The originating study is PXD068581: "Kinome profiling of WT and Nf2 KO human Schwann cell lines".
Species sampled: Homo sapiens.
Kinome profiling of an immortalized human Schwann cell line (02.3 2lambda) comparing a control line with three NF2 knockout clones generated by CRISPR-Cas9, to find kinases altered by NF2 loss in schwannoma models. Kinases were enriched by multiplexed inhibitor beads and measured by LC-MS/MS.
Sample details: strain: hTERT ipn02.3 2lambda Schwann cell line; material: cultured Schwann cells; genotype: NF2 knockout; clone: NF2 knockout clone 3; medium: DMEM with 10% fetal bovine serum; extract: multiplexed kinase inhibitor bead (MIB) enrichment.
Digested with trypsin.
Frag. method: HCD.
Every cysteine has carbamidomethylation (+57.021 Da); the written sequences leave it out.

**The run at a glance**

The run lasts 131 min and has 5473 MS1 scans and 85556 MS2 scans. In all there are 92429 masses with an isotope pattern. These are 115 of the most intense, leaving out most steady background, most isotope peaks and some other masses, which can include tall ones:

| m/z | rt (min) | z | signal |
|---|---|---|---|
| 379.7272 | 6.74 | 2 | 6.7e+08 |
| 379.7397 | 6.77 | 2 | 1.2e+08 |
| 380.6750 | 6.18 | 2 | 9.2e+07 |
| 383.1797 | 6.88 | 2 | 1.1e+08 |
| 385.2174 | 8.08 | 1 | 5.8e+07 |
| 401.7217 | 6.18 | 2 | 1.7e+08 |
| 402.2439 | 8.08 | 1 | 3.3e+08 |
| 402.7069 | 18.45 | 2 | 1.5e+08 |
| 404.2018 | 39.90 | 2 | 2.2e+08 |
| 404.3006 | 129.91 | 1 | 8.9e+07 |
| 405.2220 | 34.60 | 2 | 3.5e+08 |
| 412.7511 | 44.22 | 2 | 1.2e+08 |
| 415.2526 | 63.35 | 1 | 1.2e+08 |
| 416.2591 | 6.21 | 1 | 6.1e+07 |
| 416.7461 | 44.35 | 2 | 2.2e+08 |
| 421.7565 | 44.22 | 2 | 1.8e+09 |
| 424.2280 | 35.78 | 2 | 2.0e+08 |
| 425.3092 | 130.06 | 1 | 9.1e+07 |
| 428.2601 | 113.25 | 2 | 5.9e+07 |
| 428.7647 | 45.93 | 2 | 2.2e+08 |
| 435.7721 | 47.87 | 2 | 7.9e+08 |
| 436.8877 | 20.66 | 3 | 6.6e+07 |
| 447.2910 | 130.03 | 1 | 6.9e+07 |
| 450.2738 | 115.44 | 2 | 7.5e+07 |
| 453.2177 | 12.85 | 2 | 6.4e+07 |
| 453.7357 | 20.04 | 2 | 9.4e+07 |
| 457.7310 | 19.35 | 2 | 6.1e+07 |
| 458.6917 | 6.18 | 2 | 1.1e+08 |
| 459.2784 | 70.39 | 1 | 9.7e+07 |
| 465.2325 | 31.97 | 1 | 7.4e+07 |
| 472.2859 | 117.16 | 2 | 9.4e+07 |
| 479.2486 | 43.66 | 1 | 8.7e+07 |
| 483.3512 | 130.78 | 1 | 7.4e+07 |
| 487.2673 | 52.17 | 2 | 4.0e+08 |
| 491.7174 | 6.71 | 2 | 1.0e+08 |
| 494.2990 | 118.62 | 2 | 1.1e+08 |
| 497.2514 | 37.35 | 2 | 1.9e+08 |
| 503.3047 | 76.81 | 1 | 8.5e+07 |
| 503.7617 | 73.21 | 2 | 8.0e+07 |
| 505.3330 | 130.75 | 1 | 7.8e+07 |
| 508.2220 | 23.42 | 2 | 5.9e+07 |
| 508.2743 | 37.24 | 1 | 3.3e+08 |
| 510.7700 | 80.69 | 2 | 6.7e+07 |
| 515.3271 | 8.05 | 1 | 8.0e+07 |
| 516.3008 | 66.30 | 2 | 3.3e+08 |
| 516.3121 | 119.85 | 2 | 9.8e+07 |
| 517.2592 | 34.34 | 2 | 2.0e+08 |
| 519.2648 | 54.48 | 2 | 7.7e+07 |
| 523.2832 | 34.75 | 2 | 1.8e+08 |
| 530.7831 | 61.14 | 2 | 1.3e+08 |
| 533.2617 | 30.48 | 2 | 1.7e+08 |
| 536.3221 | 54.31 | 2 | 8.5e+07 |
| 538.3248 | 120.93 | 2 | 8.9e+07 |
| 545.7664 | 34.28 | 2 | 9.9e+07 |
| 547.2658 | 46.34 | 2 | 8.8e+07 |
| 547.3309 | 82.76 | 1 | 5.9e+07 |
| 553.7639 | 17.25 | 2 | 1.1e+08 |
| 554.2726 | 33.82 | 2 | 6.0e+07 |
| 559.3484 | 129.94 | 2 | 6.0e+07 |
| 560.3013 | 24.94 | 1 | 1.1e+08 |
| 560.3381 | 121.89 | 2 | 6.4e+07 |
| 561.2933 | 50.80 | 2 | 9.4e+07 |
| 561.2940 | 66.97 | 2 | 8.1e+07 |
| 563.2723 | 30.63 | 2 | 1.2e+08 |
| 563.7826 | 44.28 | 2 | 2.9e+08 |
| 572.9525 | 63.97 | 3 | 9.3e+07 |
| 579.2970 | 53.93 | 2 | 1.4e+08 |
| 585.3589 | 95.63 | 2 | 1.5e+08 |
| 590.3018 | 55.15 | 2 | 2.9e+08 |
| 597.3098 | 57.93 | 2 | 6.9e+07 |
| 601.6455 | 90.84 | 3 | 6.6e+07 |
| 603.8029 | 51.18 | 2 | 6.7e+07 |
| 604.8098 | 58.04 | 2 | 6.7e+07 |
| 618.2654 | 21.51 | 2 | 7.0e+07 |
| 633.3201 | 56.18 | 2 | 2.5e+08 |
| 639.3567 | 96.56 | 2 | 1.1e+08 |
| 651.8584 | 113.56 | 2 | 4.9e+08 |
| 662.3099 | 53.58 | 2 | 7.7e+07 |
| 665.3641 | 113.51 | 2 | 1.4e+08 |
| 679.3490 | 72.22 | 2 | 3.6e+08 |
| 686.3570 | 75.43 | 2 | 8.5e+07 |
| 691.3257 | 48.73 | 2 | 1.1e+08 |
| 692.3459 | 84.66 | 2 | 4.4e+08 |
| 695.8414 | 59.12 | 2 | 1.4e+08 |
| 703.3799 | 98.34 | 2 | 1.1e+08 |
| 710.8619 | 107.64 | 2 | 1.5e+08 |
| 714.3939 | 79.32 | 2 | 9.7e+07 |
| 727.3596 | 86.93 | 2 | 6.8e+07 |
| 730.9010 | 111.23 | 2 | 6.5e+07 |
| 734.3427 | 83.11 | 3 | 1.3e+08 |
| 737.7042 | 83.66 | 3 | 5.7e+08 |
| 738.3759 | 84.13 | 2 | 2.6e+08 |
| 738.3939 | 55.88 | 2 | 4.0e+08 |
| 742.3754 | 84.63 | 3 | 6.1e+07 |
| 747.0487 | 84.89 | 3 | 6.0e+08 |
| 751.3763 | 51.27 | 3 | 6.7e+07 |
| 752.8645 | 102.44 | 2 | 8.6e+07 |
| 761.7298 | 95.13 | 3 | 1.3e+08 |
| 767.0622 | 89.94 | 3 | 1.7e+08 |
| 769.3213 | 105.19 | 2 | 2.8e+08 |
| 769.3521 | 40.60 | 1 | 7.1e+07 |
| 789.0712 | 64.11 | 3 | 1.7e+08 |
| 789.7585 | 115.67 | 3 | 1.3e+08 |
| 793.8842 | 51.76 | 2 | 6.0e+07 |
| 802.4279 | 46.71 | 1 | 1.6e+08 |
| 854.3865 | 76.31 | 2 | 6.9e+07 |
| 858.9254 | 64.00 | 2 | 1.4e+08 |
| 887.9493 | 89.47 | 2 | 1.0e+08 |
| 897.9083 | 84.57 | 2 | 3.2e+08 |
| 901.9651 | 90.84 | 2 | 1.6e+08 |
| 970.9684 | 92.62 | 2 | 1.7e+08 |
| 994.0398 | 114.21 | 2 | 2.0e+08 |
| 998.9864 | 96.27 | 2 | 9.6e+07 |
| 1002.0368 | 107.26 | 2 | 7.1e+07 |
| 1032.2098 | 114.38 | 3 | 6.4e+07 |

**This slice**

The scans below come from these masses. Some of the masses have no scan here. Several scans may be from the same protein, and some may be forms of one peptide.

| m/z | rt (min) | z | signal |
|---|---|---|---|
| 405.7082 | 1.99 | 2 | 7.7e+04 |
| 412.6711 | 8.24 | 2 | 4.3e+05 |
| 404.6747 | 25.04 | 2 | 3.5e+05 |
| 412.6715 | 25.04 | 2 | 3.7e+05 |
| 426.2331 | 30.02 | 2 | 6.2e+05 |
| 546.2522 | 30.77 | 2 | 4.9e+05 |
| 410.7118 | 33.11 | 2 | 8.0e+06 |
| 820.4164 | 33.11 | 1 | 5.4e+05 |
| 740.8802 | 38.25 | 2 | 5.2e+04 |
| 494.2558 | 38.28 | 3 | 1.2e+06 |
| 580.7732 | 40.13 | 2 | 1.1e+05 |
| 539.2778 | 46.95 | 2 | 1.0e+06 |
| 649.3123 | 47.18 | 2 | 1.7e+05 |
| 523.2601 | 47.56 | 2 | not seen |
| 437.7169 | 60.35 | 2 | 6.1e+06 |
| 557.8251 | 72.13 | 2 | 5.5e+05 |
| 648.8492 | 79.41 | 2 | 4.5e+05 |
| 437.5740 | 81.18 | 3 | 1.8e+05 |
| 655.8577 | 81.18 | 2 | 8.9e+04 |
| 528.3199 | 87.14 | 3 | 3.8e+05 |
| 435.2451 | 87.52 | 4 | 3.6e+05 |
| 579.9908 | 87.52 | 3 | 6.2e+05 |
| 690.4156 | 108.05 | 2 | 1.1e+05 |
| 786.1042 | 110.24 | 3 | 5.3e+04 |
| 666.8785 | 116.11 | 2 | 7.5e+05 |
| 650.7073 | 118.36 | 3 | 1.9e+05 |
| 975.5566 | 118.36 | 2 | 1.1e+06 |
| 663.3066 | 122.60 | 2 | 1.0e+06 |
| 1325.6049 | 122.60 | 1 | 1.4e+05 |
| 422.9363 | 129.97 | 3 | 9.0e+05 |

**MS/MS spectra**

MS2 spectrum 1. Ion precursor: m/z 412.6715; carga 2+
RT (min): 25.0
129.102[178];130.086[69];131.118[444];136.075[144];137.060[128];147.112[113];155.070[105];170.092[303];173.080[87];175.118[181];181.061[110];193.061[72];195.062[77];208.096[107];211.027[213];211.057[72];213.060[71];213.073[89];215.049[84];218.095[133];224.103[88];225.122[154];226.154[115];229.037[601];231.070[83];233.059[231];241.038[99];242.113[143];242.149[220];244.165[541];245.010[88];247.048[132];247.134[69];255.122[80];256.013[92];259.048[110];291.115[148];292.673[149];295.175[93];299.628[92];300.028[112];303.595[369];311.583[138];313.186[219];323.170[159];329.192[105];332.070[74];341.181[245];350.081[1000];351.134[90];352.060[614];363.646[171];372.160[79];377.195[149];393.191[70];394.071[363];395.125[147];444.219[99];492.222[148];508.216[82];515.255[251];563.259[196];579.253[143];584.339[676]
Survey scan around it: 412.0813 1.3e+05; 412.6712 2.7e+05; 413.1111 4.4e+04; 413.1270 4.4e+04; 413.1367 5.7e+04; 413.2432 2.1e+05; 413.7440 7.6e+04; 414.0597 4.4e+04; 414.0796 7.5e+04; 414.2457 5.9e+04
Interpreted peaks:
ion	m/z
y5	563.259
y1	175.118
y3	377.195
y4	492.222
Rank 1: NM(+15.99)ADAMR (toss-up, 50%) / NMADAM(+15.99)R (toss-up, 40%)

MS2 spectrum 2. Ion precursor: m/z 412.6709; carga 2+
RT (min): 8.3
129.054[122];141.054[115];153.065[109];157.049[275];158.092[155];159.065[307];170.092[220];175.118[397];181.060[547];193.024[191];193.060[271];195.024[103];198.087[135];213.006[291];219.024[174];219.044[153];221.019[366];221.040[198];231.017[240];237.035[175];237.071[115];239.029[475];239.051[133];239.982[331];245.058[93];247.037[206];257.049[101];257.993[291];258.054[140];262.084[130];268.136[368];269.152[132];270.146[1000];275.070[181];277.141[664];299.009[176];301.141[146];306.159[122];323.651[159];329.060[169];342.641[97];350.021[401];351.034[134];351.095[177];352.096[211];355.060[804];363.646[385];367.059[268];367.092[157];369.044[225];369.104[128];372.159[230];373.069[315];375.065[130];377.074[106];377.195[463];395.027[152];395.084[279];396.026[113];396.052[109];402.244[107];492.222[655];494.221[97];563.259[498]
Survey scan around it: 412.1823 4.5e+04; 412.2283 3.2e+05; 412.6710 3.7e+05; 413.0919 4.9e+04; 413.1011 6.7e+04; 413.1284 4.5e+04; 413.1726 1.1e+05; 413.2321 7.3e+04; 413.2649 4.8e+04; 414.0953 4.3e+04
Interpreted peaks:
ion	m/z
y4	492.222
y5	563.259
y3	377.195
y1	175.118
y1-NH3	158.092
b2-CH4SO	198.087
b2	262.084
y2	306.159
b2-NH3	245.058
Rank 1: NM(+15.99)ADAMR (near certain, 99%)

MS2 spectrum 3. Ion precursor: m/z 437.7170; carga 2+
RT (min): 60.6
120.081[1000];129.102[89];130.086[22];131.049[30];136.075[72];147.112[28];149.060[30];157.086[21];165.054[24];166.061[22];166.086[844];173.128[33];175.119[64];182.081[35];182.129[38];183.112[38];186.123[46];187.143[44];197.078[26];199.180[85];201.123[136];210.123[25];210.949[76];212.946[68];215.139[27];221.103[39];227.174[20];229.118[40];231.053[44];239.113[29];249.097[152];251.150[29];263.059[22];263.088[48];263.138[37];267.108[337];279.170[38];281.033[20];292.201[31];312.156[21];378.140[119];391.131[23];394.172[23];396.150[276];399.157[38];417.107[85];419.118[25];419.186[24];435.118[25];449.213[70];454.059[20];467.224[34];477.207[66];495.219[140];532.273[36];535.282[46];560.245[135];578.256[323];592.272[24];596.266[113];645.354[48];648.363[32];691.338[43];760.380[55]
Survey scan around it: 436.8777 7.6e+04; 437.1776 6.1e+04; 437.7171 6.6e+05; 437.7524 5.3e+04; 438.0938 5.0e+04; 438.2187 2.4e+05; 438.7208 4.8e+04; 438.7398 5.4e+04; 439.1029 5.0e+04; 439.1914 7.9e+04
Interpreted peaks:
ion	m/z
immonium F	120.081
y1	166.086
b2	267.108
b5-H2O	578.256
b3	396.150
b2-H2O	249.097
b4	495.219
internal-VT	201.123
b3-H2O	378.140
b5	596.266
b4-H2O	477.207
internal-TI-CO	187.143
b6-H2O	691.338
internal-EV	229.118
y2	279.170
internal-VT-H2O	183.112
a4	467.224
internal-VT-CO	173.128
a2	239.113
internal-TI	215.139
Rank 1: EHEVTIF (near certain, 98%)

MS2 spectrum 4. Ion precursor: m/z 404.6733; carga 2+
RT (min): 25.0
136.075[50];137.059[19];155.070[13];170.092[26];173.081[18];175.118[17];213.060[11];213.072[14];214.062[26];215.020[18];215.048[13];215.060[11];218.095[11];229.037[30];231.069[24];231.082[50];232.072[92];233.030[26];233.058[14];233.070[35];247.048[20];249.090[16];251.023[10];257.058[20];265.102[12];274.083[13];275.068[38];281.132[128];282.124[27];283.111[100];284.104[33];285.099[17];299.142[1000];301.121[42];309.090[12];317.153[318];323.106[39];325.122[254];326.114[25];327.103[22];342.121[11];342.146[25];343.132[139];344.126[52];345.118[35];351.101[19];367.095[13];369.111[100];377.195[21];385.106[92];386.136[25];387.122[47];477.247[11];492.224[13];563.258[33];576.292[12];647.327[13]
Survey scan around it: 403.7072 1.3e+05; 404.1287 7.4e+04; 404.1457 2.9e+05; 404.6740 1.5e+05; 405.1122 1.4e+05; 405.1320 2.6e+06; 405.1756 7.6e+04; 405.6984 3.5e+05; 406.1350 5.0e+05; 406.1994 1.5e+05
Compared with scan 2, the neutral mass is about 16.00 Da lighter. Shared peaks include scan 2's y1, y3, y4 and y5.
Interpreted peaks:
ion	m/z
y5	563.258
y3	377.195
y1	175.118
y4	492.224
a2	218.095
Rank 1: NMADAMR (very likely, 90%)

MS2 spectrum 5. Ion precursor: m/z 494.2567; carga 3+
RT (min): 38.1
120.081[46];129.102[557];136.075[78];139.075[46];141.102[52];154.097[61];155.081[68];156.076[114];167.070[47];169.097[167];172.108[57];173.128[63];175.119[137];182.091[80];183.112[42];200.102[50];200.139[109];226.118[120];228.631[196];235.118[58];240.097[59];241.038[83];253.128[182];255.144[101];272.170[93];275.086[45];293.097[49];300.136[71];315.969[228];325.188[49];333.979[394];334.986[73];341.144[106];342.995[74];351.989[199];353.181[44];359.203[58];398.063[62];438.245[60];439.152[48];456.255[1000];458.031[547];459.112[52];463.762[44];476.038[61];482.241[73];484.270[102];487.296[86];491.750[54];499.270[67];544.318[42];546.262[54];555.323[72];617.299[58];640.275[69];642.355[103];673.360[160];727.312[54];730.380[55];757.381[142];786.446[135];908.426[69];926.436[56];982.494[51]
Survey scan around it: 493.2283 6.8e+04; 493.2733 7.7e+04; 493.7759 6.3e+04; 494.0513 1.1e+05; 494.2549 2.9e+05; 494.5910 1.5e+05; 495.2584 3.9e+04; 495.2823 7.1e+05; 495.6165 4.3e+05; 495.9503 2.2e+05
Interpreted peaks:
ion	m/z
y4	456.255
y4^2+	228.631
y7	757.381
y1	175.119
b2	200.139
internal-PQD	341.144
y6	642.355
y2-NH3	255.144
y2	272.170
b5-NH3	482.241
y5	555.323
internal-PAM	300.136
internal-PAMPQD	640.275
b9-H2O	908.426
b5	499.270
y4-H2O	438.245
y3	359.203
b9	926.436
y9^2+	491.750
y9	982.494
b2-NH3	183.112
Rank 1: AKPAMPQDSVPSPR (near certain, 98%)

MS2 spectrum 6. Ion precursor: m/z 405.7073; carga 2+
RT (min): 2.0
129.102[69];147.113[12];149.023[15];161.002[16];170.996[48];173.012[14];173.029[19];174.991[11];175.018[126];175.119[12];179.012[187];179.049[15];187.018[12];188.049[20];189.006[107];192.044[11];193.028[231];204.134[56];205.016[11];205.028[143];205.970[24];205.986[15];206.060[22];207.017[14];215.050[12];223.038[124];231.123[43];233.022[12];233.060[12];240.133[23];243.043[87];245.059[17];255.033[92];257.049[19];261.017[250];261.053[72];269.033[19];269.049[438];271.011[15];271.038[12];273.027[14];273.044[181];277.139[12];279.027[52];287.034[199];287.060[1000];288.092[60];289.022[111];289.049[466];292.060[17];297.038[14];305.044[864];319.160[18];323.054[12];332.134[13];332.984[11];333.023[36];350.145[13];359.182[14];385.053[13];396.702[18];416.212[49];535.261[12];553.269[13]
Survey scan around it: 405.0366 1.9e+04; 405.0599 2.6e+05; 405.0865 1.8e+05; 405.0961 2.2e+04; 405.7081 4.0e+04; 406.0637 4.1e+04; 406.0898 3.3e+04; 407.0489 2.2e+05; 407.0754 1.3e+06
Interpreted peaks:
ion	m/z
y1-H2O	129.102
y2	204.134
y4	416.212
b2-H2O	240.133
y3	319.160
parent-H2O^2+	396.702
y5	553.269
y5^2+	277.139
y5-H2O	535.261
y1	147.113
Rank 1: EKHPDGK (very likely, 90%)

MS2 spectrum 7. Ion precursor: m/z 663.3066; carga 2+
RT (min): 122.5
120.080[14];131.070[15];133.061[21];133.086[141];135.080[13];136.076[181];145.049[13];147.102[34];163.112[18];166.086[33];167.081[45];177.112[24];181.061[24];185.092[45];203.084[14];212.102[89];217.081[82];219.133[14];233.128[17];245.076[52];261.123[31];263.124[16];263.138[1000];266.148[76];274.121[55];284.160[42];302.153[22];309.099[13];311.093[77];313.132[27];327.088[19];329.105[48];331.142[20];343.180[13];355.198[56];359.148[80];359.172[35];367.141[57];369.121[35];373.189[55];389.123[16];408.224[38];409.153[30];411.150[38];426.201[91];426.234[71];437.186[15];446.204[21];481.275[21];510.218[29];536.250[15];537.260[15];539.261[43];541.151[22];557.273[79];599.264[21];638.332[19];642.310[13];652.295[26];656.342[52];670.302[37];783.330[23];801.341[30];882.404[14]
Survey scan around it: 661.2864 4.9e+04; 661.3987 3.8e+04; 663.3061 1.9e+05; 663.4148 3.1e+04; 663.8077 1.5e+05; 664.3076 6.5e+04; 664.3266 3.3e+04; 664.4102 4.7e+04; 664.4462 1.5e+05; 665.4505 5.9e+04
Interpreted peaks:
ion	m/z
y2	263.138
immonium Y	136.076
y3	426.201
a2	217.081
internal-PSVAAM	557.273
internal-PSV-H2O	266.148
internal-PSVAA	426.234
internal-PSVA	355.198
internal-AAM	274.121
internal-VAAM	373.189
b2	245.076
internal-PS	185.092
internal-PS-H2O	167.081
internal-PSV	284.160
b4-H2O	411.150
b7	670.302
y1	166.086
internal-YP	261.123
b8	801.341
b5-H2O	510.218
b7-H2O	652.295
b8-H2O	783.330
internal-AMV	302.153
b6	599.264
internal-YP-CO	233.128
immonium F	120.080
b9-H2O	882.404
internal-AM	203.084
a7	642.310
Rank 1: DEPSVAAMVYPF (near certain, 99%)

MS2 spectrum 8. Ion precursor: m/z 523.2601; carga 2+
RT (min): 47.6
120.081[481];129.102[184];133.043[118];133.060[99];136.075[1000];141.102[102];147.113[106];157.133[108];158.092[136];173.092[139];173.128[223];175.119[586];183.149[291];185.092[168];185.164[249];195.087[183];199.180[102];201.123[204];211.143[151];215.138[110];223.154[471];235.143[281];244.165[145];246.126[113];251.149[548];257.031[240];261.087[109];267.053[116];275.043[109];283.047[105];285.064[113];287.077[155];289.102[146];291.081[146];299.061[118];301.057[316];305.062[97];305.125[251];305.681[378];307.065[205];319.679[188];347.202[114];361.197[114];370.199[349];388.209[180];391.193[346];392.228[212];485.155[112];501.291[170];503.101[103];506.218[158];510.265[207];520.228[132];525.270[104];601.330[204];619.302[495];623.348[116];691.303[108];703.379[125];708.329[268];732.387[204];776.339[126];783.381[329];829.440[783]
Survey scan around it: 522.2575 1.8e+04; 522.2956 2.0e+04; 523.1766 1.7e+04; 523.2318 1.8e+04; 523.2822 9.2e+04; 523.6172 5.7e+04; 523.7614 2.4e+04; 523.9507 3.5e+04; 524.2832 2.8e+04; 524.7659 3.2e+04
Interpreted peaks:
ion	m/z
immonium Y	136.075
y1	175.119
y6	783.381
a2	235.143
y4	510.265
y1-NH3	158.092
immonium C(cam)	133.043
y5	623.348
y3	347.202
Rank 1: YVCIYATR (very likely, 85%)

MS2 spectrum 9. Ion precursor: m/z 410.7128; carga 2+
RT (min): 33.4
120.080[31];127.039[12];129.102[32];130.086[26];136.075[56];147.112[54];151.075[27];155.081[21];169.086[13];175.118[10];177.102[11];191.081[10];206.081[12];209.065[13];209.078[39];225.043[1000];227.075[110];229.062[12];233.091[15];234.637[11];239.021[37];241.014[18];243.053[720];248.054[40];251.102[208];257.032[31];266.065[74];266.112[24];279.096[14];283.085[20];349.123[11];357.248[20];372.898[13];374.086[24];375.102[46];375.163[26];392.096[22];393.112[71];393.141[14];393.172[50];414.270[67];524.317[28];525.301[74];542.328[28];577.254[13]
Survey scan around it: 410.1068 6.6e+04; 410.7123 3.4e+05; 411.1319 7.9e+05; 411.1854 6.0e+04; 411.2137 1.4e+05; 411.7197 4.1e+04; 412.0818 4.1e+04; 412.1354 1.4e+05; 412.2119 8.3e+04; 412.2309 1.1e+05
Interpreted peaks:
ion	m/z
a2	251.102
y5-NH3	525.301
y4	414.270
immonium Y	136.075
y1	147.112
y1-H2O	129.102
y5	542.328
y1-NH3	130.086
y3	357.248
b2	279.096
Rank 1: DYQGPLK (near certain, 99%)

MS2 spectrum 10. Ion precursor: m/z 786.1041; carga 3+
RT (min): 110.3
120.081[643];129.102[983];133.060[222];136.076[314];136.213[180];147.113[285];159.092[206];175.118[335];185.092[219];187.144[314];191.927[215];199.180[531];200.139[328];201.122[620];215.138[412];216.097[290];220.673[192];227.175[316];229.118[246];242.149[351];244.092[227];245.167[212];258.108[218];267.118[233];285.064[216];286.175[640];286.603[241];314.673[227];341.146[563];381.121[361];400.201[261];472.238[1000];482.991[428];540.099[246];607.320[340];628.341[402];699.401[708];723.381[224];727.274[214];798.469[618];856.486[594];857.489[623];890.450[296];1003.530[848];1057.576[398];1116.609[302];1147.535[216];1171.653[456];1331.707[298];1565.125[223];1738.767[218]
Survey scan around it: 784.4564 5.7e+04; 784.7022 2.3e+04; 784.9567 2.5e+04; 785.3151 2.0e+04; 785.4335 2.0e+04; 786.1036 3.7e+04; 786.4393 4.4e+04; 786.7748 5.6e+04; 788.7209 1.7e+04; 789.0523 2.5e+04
Interpreted peaks:
ion	m/z
y4	472.238
b8	1003.530
y6	699.401
y7	798.469
internal-PDQ	341.146
a2	199.180
y2-H2O	242.149
b5	607.320
b2	227.175
b9	1116.609
b11	1331.707
b7	890.450
b12^2+	723.381
immonium W	159.092
Rank 1: LLQDHPWLLSQNLVVKPDQL (near certain, 99%)

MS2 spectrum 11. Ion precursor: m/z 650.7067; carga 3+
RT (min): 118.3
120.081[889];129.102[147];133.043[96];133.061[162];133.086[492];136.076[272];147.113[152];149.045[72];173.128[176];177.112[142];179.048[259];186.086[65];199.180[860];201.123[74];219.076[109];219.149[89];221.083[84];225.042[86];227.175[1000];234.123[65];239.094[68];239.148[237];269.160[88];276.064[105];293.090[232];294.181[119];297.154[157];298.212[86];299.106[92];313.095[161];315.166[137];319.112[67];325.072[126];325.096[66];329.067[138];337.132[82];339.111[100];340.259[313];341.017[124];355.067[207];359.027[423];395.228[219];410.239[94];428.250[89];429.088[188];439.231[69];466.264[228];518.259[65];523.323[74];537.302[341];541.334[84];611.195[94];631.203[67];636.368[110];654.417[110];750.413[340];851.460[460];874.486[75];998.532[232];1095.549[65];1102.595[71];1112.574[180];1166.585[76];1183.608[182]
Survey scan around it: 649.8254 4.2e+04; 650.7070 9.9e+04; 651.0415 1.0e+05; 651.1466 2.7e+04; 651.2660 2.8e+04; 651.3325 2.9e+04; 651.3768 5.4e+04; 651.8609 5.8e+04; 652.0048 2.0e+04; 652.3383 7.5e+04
Interpreted peaks:
ion	m/z
b2	227.175
immonium F	120.081
a2	199.180
y8	851.460
y5	537.302
y7	750.413
b3	340.259
y9	998.532
y4	466.264
y3	395.228
y11	1183.608
y10	1112.574
internal-SI-CO	173.128
internal-TNV-H2O	297.154
y1	147.113
y1-H2O	129.102
internal-TNV	315.166
y2	294.181
b7	654.417
y6	636.368
y11-NH3	1166.585
internal-SI	201.123
y10-NH3	1095.549
internal-AN	186.086
Rank 1: ILIIGGSIANFTNVAATFK (near certain, 99%)

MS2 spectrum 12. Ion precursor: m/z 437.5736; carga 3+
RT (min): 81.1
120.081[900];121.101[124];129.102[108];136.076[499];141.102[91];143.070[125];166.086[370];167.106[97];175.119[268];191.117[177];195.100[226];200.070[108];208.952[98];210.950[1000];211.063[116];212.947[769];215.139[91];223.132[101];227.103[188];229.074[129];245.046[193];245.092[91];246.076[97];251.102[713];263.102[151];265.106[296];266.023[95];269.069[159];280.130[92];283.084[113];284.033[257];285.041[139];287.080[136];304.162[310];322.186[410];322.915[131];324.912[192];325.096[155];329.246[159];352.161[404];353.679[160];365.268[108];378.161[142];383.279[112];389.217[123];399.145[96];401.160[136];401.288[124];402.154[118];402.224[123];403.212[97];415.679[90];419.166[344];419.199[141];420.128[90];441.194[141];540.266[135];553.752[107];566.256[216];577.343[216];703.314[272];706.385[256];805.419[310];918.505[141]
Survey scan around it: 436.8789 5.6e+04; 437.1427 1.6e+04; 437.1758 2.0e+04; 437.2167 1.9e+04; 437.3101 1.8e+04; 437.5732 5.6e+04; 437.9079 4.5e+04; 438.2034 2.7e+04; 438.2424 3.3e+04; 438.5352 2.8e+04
Interpreted peaks:
ion	m/z
immonium F	120.081
y1	166.086
b7	805.419
b6^2+	353.679
y2-NH3	263.102
b8	918.505
b7^2+	403.212
y2	280.130
Rank 1: KHPEVDVLINF (likely, 80%)

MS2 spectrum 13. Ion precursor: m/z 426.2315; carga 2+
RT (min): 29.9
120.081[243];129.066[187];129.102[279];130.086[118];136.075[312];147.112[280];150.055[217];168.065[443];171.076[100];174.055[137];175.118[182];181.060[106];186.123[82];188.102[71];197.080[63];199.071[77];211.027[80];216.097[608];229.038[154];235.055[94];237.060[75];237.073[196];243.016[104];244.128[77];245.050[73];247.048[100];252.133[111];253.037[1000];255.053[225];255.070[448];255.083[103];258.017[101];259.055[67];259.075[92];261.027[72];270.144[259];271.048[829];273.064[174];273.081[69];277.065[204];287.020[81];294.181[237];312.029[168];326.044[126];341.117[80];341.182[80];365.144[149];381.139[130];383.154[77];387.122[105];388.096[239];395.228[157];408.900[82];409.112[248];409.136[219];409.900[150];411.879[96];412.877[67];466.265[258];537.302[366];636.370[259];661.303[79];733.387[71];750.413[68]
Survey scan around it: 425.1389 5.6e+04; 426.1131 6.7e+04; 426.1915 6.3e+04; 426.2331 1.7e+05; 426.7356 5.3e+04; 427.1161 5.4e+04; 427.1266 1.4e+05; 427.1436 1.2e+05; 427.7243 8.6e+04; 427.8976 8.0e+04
Compared with scan 11, this peptide measures about 1098.65 Da lighter. Shared peaks include that scan's y1, y2, y3, y4, y5, y6 and y7.
Interpreted peaks:
ion	m/z
b2	216.097
y5	537.302
y1	147.112
y1-H2O	129.102
y6	636.370
y4	466.265
immonium F	120.081
y2	294.181
y3	395.228
y1-NH3	130.086
b2-NH3	199.071
internal-AAT	244.128
y7-NH3	733.387
a2	188.102
y7	750.413
Rank 1: TNVAATFK (near certain, 99%)

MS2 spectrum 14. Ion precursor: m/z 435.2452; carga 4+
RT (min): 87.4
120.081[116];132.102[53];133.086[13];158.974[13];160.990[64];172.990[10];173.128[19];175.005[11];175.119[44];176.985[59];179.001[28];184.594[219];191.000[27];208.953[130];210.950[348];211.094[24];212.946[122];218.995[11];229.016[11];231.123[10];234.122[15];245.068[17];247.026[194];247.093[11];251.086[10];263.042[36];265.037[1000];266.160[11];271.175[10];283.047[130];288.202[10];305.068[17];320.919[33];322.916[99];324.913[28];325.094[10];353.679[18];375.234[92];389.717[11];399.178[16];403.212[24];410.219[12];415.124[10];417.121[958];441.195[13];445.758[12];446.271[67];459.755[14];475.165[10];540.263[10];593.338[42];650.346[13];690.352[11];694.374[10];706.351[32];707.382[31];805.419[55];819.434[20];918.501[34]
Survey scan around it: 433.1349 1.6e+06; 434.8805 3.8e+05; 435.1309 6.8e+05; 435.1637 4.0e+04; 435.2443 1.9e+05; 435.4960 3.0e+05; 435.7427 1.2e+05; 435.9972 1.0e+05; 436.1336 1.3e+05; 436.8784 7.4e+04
Interpreted peaks:
ion	m/z
immonium F	120.081
y3	375.234
y4	446.271
b7	805.419
y1	175.119
y5	593.338
b8	918.501
b6	706.351
y6	707.382
b7^2+	403.212
b6^2+	353.679
b8^2+	459.755
b2	266.160
y6-NH3	690.352
y2-NH3	271.175
y2	288.202
Rank 1: KHPEVDVLINFASLR (very likely, 90%)

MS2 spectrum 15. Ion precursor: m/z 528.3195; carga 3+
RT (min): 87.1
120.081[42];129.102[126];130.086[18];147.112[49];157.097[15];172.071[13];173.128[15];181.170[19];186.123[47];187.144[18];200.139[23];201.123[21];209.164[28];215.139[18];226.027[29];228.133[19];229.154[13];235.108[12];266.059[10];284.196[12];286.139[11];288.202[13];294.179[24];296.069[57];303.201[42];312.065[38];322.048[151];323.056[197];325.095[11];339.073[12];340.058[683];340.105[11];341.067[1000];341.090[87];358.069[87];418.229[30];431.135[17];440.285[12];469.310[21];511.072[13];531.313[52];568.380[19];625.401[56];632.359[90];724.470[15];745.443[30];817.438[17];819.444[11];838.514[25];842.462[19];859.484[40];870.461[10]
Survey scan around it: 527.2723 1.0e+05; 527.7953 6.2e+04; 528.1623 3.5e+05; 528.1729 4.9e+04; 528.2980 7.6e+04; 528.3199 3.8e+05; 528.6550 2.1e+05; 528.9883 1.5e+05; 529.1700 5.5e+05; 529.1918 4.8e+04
Interpreted peaks:
ion	m/z
y1-H2O	129.102
y6	632.359
b7	625.401
y5	531.313
y1	147.112
b2	186.123
y3	303.201
y8	859.484
y4	418.229
y7	745.443
b9	838.514
b5	469.310
b6	568.380
y8-NH3	842.462
y1-NH3	130.086
b8	724.470
y2-NH3	229.154
Rank 1: GKLGLVGVNLTLDGVK (near certain, 99%)

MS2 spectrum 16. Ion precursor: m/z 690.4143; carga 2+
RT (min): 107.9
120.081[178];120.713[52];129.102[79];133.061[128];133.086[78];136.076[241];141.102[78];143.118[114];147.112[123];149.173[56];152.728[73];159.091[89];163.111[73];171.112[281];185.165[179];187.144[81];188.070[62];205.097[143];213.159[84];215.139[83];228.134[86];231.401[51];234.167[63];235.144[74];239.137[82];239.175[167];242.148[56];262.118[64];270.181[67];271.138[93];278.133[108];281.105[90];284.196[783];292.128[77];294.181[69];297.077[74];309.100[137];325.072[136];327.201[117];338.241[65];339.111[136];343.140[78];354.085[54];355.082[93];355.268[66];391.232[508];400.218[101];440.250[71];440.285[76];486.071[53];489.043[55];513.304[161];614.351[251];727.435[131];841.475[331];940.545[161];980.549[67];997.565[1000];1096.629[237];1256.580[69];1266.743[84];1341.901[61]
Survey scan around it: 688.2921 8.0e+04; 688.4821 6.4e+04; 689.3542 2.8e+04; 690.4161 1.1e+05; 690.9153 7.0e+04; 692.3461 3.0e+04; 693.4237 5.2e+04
Interpreted peaks:
ion	m/z
y10	997.565
b3	284.196
y8	841.475
b2	171.112
y6	614.351
y11	1096.629
internal-LV-CO	185.165
y5	513.304
y9	940.545
y7	727.435
y1	147.112
internal-VNL	327.201
a2	143.118
y4	400.218
internal-GVN	271.138
internal-NL	228.134
internal-LV	213.159
y13	1266.743
internal-LT	215.139
internal-LT-CO	187.144
y1-H2O	129.102
b5	440.285
internal-GLV	270.181
Rank 1: LGLVGVNLTLD(-18.01)GVK (very likely, 85%)

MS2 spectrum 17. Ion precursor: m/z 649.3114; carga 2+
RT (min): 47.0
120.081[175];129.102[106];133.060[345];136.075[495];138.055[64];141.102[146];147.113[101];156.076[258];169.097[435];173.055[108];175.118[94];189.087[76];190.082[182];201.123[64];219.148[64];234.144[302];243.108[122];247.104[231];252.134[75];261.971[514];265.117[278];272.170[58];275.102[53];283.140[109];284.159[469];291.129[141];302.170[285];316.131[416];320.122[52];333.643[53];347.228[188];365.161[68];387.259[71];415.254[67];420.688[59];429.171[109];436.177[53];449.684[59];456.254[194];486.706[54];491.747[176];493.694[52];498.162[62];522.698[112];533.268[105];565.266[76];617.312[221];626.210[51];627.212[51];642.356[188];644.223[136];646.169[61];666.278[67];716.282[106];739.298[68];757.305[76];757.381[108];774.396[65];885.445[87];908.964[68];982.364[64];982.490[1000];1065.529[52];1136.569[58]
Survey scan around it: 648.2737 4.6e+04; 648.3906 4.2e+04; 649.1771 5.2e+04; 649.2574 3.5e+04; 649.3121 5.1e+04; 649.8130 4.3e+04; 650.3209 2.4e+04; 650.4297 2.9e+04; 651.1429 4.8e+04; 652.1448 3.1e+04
Compared with scan 5, the neutral mass is about 183.14 Da lighter. Recurring here: that scan's y1, y2, y4, y6, y7, y9 and y9^2+. Moved by the same mass: scan 5's b5 to 316.131 (b3 here).
Interpreted peaks:
ion	m/z
y9	982.490
internal-SVP	284.159
b2	169.097
b3	316.131
parent-CH4SO^2+	617.312
y4	456.254
y6	642.356
y9^2+	491.747
a2	141.102
y7	757.381
y10-CH4SO^2+	533.268
y1	175.118
y8	885.445
y10^2+	565.266
b3-CH4SO	252.134
y2	272.170
y11-CH4SO	1136.569
y10-CH4SO	1065.529
Rank 1: PAM(+15.99)PQDSVPSPR (near certain, 99%)

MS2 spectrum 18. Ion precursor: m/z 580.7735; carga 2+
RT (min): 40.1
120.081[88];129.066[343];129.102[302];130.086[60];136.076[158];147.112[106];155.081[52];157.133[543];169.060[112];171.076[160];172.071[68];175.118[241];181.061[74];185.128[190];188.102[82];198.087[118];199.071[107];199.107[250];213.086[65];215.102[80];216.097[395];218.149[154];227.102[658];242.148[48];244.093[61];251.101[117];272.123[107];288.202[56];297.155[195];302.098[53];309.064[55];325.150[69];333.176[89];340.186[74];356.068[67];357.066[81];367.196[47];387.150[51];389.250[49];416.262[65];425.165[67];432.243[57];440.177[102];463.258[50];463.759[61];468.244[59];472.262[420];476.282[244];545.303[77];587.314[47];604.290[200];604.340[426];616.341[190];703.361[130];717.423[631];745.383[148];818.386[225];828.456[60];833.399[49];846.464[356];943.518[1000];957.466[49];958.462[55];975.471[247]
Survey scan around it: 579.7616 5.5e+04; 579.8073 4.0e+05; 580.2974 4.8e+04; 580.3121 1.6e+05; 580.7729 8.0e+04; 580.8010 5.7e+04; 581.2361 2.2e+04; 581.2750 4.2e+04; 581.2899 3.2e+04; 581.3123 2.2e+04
Interpreted peaks:
ion	m/z
a3	216.097
y1-H2O	129.102
y8	818.386
y6	604.290
y2	218.149
y7	703.361
b2-H2O	169.060
y1	147.112
b5-H2O	440.177
y3	333.176
b4-H2O	325.150
b3	244.093
y1-NH3	130.086
y4	432.243
Rank 1: EGGVDVGDVDAK (near certain, 99%)

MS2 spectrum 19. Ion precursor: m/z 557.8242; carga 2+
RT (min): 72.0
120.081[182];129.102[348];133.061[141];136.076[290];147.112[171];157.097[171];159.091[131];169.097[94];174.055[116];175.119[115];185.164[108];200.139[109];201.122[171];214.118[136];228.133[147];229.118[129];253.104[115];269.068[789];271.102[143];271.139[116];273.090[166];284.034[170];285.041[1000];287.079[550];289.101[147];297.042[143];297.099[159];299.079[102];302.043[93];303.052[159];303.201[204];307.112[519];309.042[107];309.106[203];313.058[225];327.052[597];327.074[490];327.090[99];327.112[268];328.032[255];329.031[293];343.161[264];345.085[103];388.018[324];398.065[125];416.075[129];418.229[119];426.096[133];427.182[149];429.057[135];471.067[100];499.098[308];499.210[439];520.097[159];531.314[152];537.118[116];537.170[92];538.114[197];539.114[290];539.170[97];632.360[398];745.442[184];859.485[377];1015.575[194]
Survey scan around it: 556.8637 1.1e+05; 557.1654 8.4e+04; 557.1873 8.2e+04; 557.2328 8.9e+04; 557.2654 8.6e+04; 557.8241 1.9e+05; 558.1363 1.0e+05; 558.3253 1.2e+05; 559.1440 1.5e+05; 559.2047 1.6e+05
Against scan 15, the neutral mass is about 468.30 Da lighter. Shared peaks include that scan's y1, y3, y4, y5, y6, y7 and y8. Moved by the same mass: scan 15's b7 to 157.097 (b2 here).
Interpreted peaks:
ion	m/z
y6	632.360
y8	859.485
a2	129.102
y3	303.201
y10	1015.575
y7	745.442
y1	147.112
b2	157.097
y5	531.314
y4	418.229
Rank 1: VGVNLTLDGVK (near certain, 99%)

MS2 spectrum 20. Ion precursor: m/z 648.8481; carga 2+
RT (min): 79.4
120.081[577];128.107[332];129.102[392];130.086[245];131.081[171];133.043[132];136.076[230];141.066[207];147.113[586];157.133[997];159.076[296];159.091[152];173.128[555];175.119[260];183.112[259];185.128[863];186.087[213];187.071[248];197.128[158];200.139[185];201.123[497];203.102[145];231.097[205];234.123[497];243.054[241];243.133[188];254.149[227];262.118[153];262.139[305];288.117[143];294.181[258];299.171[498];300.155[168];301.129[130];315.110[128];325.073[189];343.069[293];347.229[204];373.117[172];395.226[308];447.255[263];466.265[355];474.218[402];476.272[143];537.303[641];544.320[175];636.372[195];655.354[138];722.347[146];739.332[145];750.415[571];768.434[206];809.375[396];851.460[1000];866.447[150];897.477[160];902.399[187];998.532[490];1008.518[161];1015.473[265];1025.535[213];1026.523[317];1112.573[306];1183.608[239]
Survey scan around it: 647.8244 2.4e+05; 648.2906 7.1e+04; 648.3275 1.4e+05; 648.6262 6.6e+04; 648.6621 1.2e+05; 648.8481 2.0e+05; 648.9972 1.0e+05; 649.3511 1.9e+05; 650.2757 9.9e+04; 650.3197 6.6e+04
Relative to scan 13, the neutral mass is about 445.23 Da heavier. Shared peaks include scan 13's y1, y2, y3, y4, y5, y6 and y7.
Interpreted peaks:
ion	m/z
y8	851.460
a2	157.133
b2	185.128
y5	537.303
y1	147.113
immonium F	120.081
y7	750.415
b3	299.171
internal-NF-CO	234.123
y9	998.532
y1-H2O	129.102
y4	466.265
y3	395.226
y10	1112.573
y2	294.181
y1-NH3	130.086
y11	1183.608
internal-AN	186.087
y6	636.372
internal-NF	262.118
Rank 1: IANFTNVAATFK (near certain, 99%)

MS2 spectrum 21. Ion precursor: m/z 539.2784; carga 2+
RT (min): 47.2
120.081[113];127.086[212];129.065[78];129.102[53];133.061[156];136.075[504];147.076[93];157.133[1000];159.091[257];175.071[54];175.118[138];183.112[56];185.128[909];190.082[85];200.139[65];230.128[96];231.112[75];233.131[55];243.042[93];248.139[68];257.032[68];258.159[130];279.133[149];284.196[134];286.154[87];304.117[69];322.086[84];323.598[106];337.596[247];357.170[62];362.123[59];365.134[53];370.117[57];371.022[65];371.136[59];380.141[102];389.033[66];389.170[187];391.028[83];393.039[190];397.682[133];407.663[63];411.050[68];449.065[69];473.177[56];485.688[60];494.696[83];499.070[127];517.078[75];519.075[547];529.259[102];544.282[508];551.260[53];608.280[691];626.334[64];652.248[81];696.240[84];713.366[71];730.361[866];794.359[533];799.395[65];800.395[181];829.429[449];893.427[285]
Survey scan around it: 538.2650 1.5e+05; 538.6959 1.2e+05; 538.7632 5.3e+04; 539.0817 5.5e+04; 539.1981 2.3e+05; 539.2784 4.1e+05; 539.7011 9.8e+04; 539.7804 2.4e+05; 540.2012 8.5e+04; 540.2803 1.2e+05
Interpreted peaks:
ion	m/z
a2	157.133
b2	185.128
y6-CH4SO	730.361
y5	608.280
y6	794.359
y5-CH4SO	544.282
y7-CH4SO	829.429
y7	893.427
immonium W	159.091
y6-NH3^2+	389.170
y1	175.118
b3	284.196
y6^2+	397.682
y4	551.260
Rank 1: AIVWGM(+15.99)QTR (near certain, 99%)

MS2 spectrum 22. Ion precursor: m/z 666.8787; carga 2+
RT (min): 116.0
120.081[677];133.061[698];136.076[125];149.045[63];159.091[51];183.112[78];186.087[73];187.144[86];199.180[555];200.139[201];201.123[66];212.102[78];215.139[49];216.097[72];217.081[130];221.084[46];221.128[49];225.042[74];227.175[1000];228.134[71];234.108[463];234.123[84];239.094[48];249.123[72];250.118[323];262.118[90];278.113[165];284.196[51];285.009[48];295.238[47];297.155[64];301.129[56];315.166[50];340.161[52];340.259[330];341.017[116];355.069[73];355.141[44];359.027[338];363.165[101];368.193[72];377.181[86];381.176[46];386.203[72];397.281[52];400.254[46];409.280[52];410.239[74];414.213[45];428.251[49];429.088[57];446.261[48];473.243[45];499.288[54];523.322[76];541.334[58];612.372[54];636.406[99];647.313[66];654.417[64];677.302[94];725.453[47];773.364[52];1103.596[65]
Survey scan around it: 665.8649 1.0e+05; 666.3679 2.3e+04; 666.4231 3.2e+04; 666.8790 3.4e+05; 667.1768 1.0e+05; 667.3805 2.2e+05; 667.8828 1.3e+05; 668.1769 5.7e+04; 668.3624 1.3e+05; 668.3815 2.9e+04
Relative to scan 11, the neutral mass is about 617.36 Da lighter. Recurring here: scan 11's b2, b3 and b7. Shifted by that mass: that scan's y7 to 133.061 (y1 here), y8 to 234.108 (y2 here), y9 to 381.176 (y3 here).
Interpreted peaks:
ion	m/z
b2	227.175
y1	133.061
immonium F	120.081
a2	199.180
y2	234.108
b3	340.259
y2-NH3	217.081
y3-H2O	363.165
b7-H2O	636.406
internal-NF	262.118
internal-NF-CO	234.123
internal-SI-H2O	183.112
internal-AN	186.087
internal-FT	249.123
y2-H2O	216.097
internal-SIAN	386.203
internal-IGG	228.134
internal-SI	201.123
b7	654.417
internal-LIIG	397.281
internal-IIG	284.196
internal-IGGS	315.166
internal-FT-CO	221.128
y3	381.176
Rank 1: ILIIGGSIANFTN (near certain, 99%)

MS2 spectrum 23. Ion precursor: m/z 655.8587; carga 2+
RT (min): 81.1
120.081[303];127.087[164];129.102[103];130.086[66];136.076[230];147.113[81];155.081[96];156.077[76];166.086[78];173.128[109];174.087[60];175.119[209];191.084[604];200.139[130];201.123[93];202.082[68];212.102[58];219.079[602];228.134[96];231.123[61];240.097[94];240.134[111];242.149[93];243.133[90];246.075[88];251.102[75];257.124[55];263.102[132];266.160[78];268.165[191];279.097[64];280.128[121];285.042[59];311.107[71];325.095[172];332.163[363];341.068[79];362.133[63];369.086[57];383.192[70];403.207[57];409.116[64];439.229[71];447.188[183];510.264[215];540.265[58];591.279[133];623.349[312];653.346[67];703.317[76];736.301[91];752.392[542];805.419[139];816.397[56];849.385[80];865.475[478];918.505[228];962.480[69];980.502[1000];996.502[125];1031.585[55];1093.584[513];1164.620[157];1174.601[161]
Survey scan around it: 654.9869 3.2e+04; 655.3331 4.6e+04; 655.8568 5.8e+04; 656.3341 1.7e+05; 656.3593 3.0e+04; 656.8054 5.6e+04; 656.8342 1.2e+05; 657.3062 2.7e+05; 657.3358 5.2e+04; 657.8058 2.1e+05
Against scan 14, the neutral mass is about 427.25 Da lighter. Shared peaks include that scan's b2, b7 and b8. Moved by the same mass: that scan's y5 to 166.086 (y1 here), y6 to 280.128 (y2 here).
Interpreted peaks:
ion	m/z
immonium F	120.081
b8	918.505
b7	805.419
y2-NH3	263.102
y2	280.128
b2	266.160
y1	166.086
b9	1031.585
Rank 1: KHPEVDVLINF (likely, 80%)

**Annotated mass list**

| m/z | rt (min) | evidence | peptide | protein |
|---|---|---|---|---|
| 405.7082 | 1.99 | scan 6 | EKHPDGK | ACLY |
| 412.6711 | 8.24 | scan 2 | NM(+15.99)ADAMR | ACLY |
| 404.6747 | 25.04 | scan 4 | NMADAMR | ACLY |
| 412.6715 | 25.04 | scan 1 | NM(+15.99)ADAMR (site uncertain) | ACLY |
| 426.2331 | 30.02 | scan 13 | TNVAATFK | ACLY |
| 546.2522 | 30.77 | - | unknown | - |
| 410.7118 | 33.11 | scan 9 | DYQGPLK | ACLY |
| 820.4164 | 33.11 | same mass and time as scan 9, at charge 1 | DYQGPLK | ACLY |
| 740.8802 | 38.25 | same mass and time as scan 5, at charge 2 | AKPAMPQDSVPSPR | ACLY |
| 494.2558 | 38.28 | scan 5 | AKPAMPQDSVPSPR | ACLY |
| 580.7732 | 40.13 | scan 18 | EGGVDVGDVDAK | ACLY |
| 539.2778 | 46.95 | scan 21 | AIVWGM(+15.99)QTR | ACLY |
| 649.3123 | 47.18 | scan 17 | PAM(+15.99)PQDSVPSPR | ACLY |
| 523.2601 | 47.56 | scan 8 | YVCIYATR | ACLY |
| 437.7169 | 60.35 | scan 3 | EHEVTIF | ACLY |
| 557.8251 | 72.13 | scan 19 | VGVNLTLDGVK | ACLY |
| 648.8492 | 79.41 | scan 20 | IANFTNVAATFK | ACLY |
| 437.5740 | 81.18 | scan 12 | KHPEVDVLINF (uncertain) | ACLY, if the peptide is right |
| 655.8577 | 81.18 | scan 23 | KHPEVDVLINF (uncertain) | ACLY, if the peptide is right |
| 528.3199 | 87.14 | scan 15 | GKLGLVGVNLTLDGVK | ACLY |
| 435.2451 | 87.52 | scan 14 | KHPEVDVLINFASLR | ACLY |
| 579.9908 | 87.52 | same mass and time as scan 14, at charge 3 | KHPEVDVLINFASLR | ACLY |
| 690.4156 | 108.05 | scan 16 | LGLVGVNLTLD(-18.01)GVK | ACLY |
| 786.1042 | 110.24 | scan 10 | LLQDHPWLLSQNLVVKPDQL | ACLY |
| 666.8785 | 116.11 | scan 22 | ILIIGGSIANFTN | ACLY |
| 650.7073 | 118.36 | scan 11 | ILIIGGSIANFTNVAATFK | ACLY |
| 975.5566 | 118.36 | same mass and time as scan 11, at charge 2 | ILIIGGSIANFTNVAATFK | ACLY |
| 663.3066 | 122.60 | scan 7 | DEPSVAAMVYPF | ACLY |
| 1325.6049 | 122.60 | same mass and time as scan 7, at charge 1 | DEPSVAAMVYPF | ACLY |
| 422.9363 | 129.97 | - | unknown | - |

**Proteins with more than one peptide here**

- Scans 1, 2, 3, 4, 5, 6, 7, 8, 9, 10, 11, 13, 14, 15, 16, 17, 18, 19, 20, 21 and 22: 19 peptides of ATP-citrate synthase (ACLY, P53396). These scans cover residues 43-62, 67-82, 120-127, 137-148, 330-355, 363-376, 470-483, 499-507, 522-533 and 555-576 of its 1101 residues. Scans 12 and 23 may belong here too.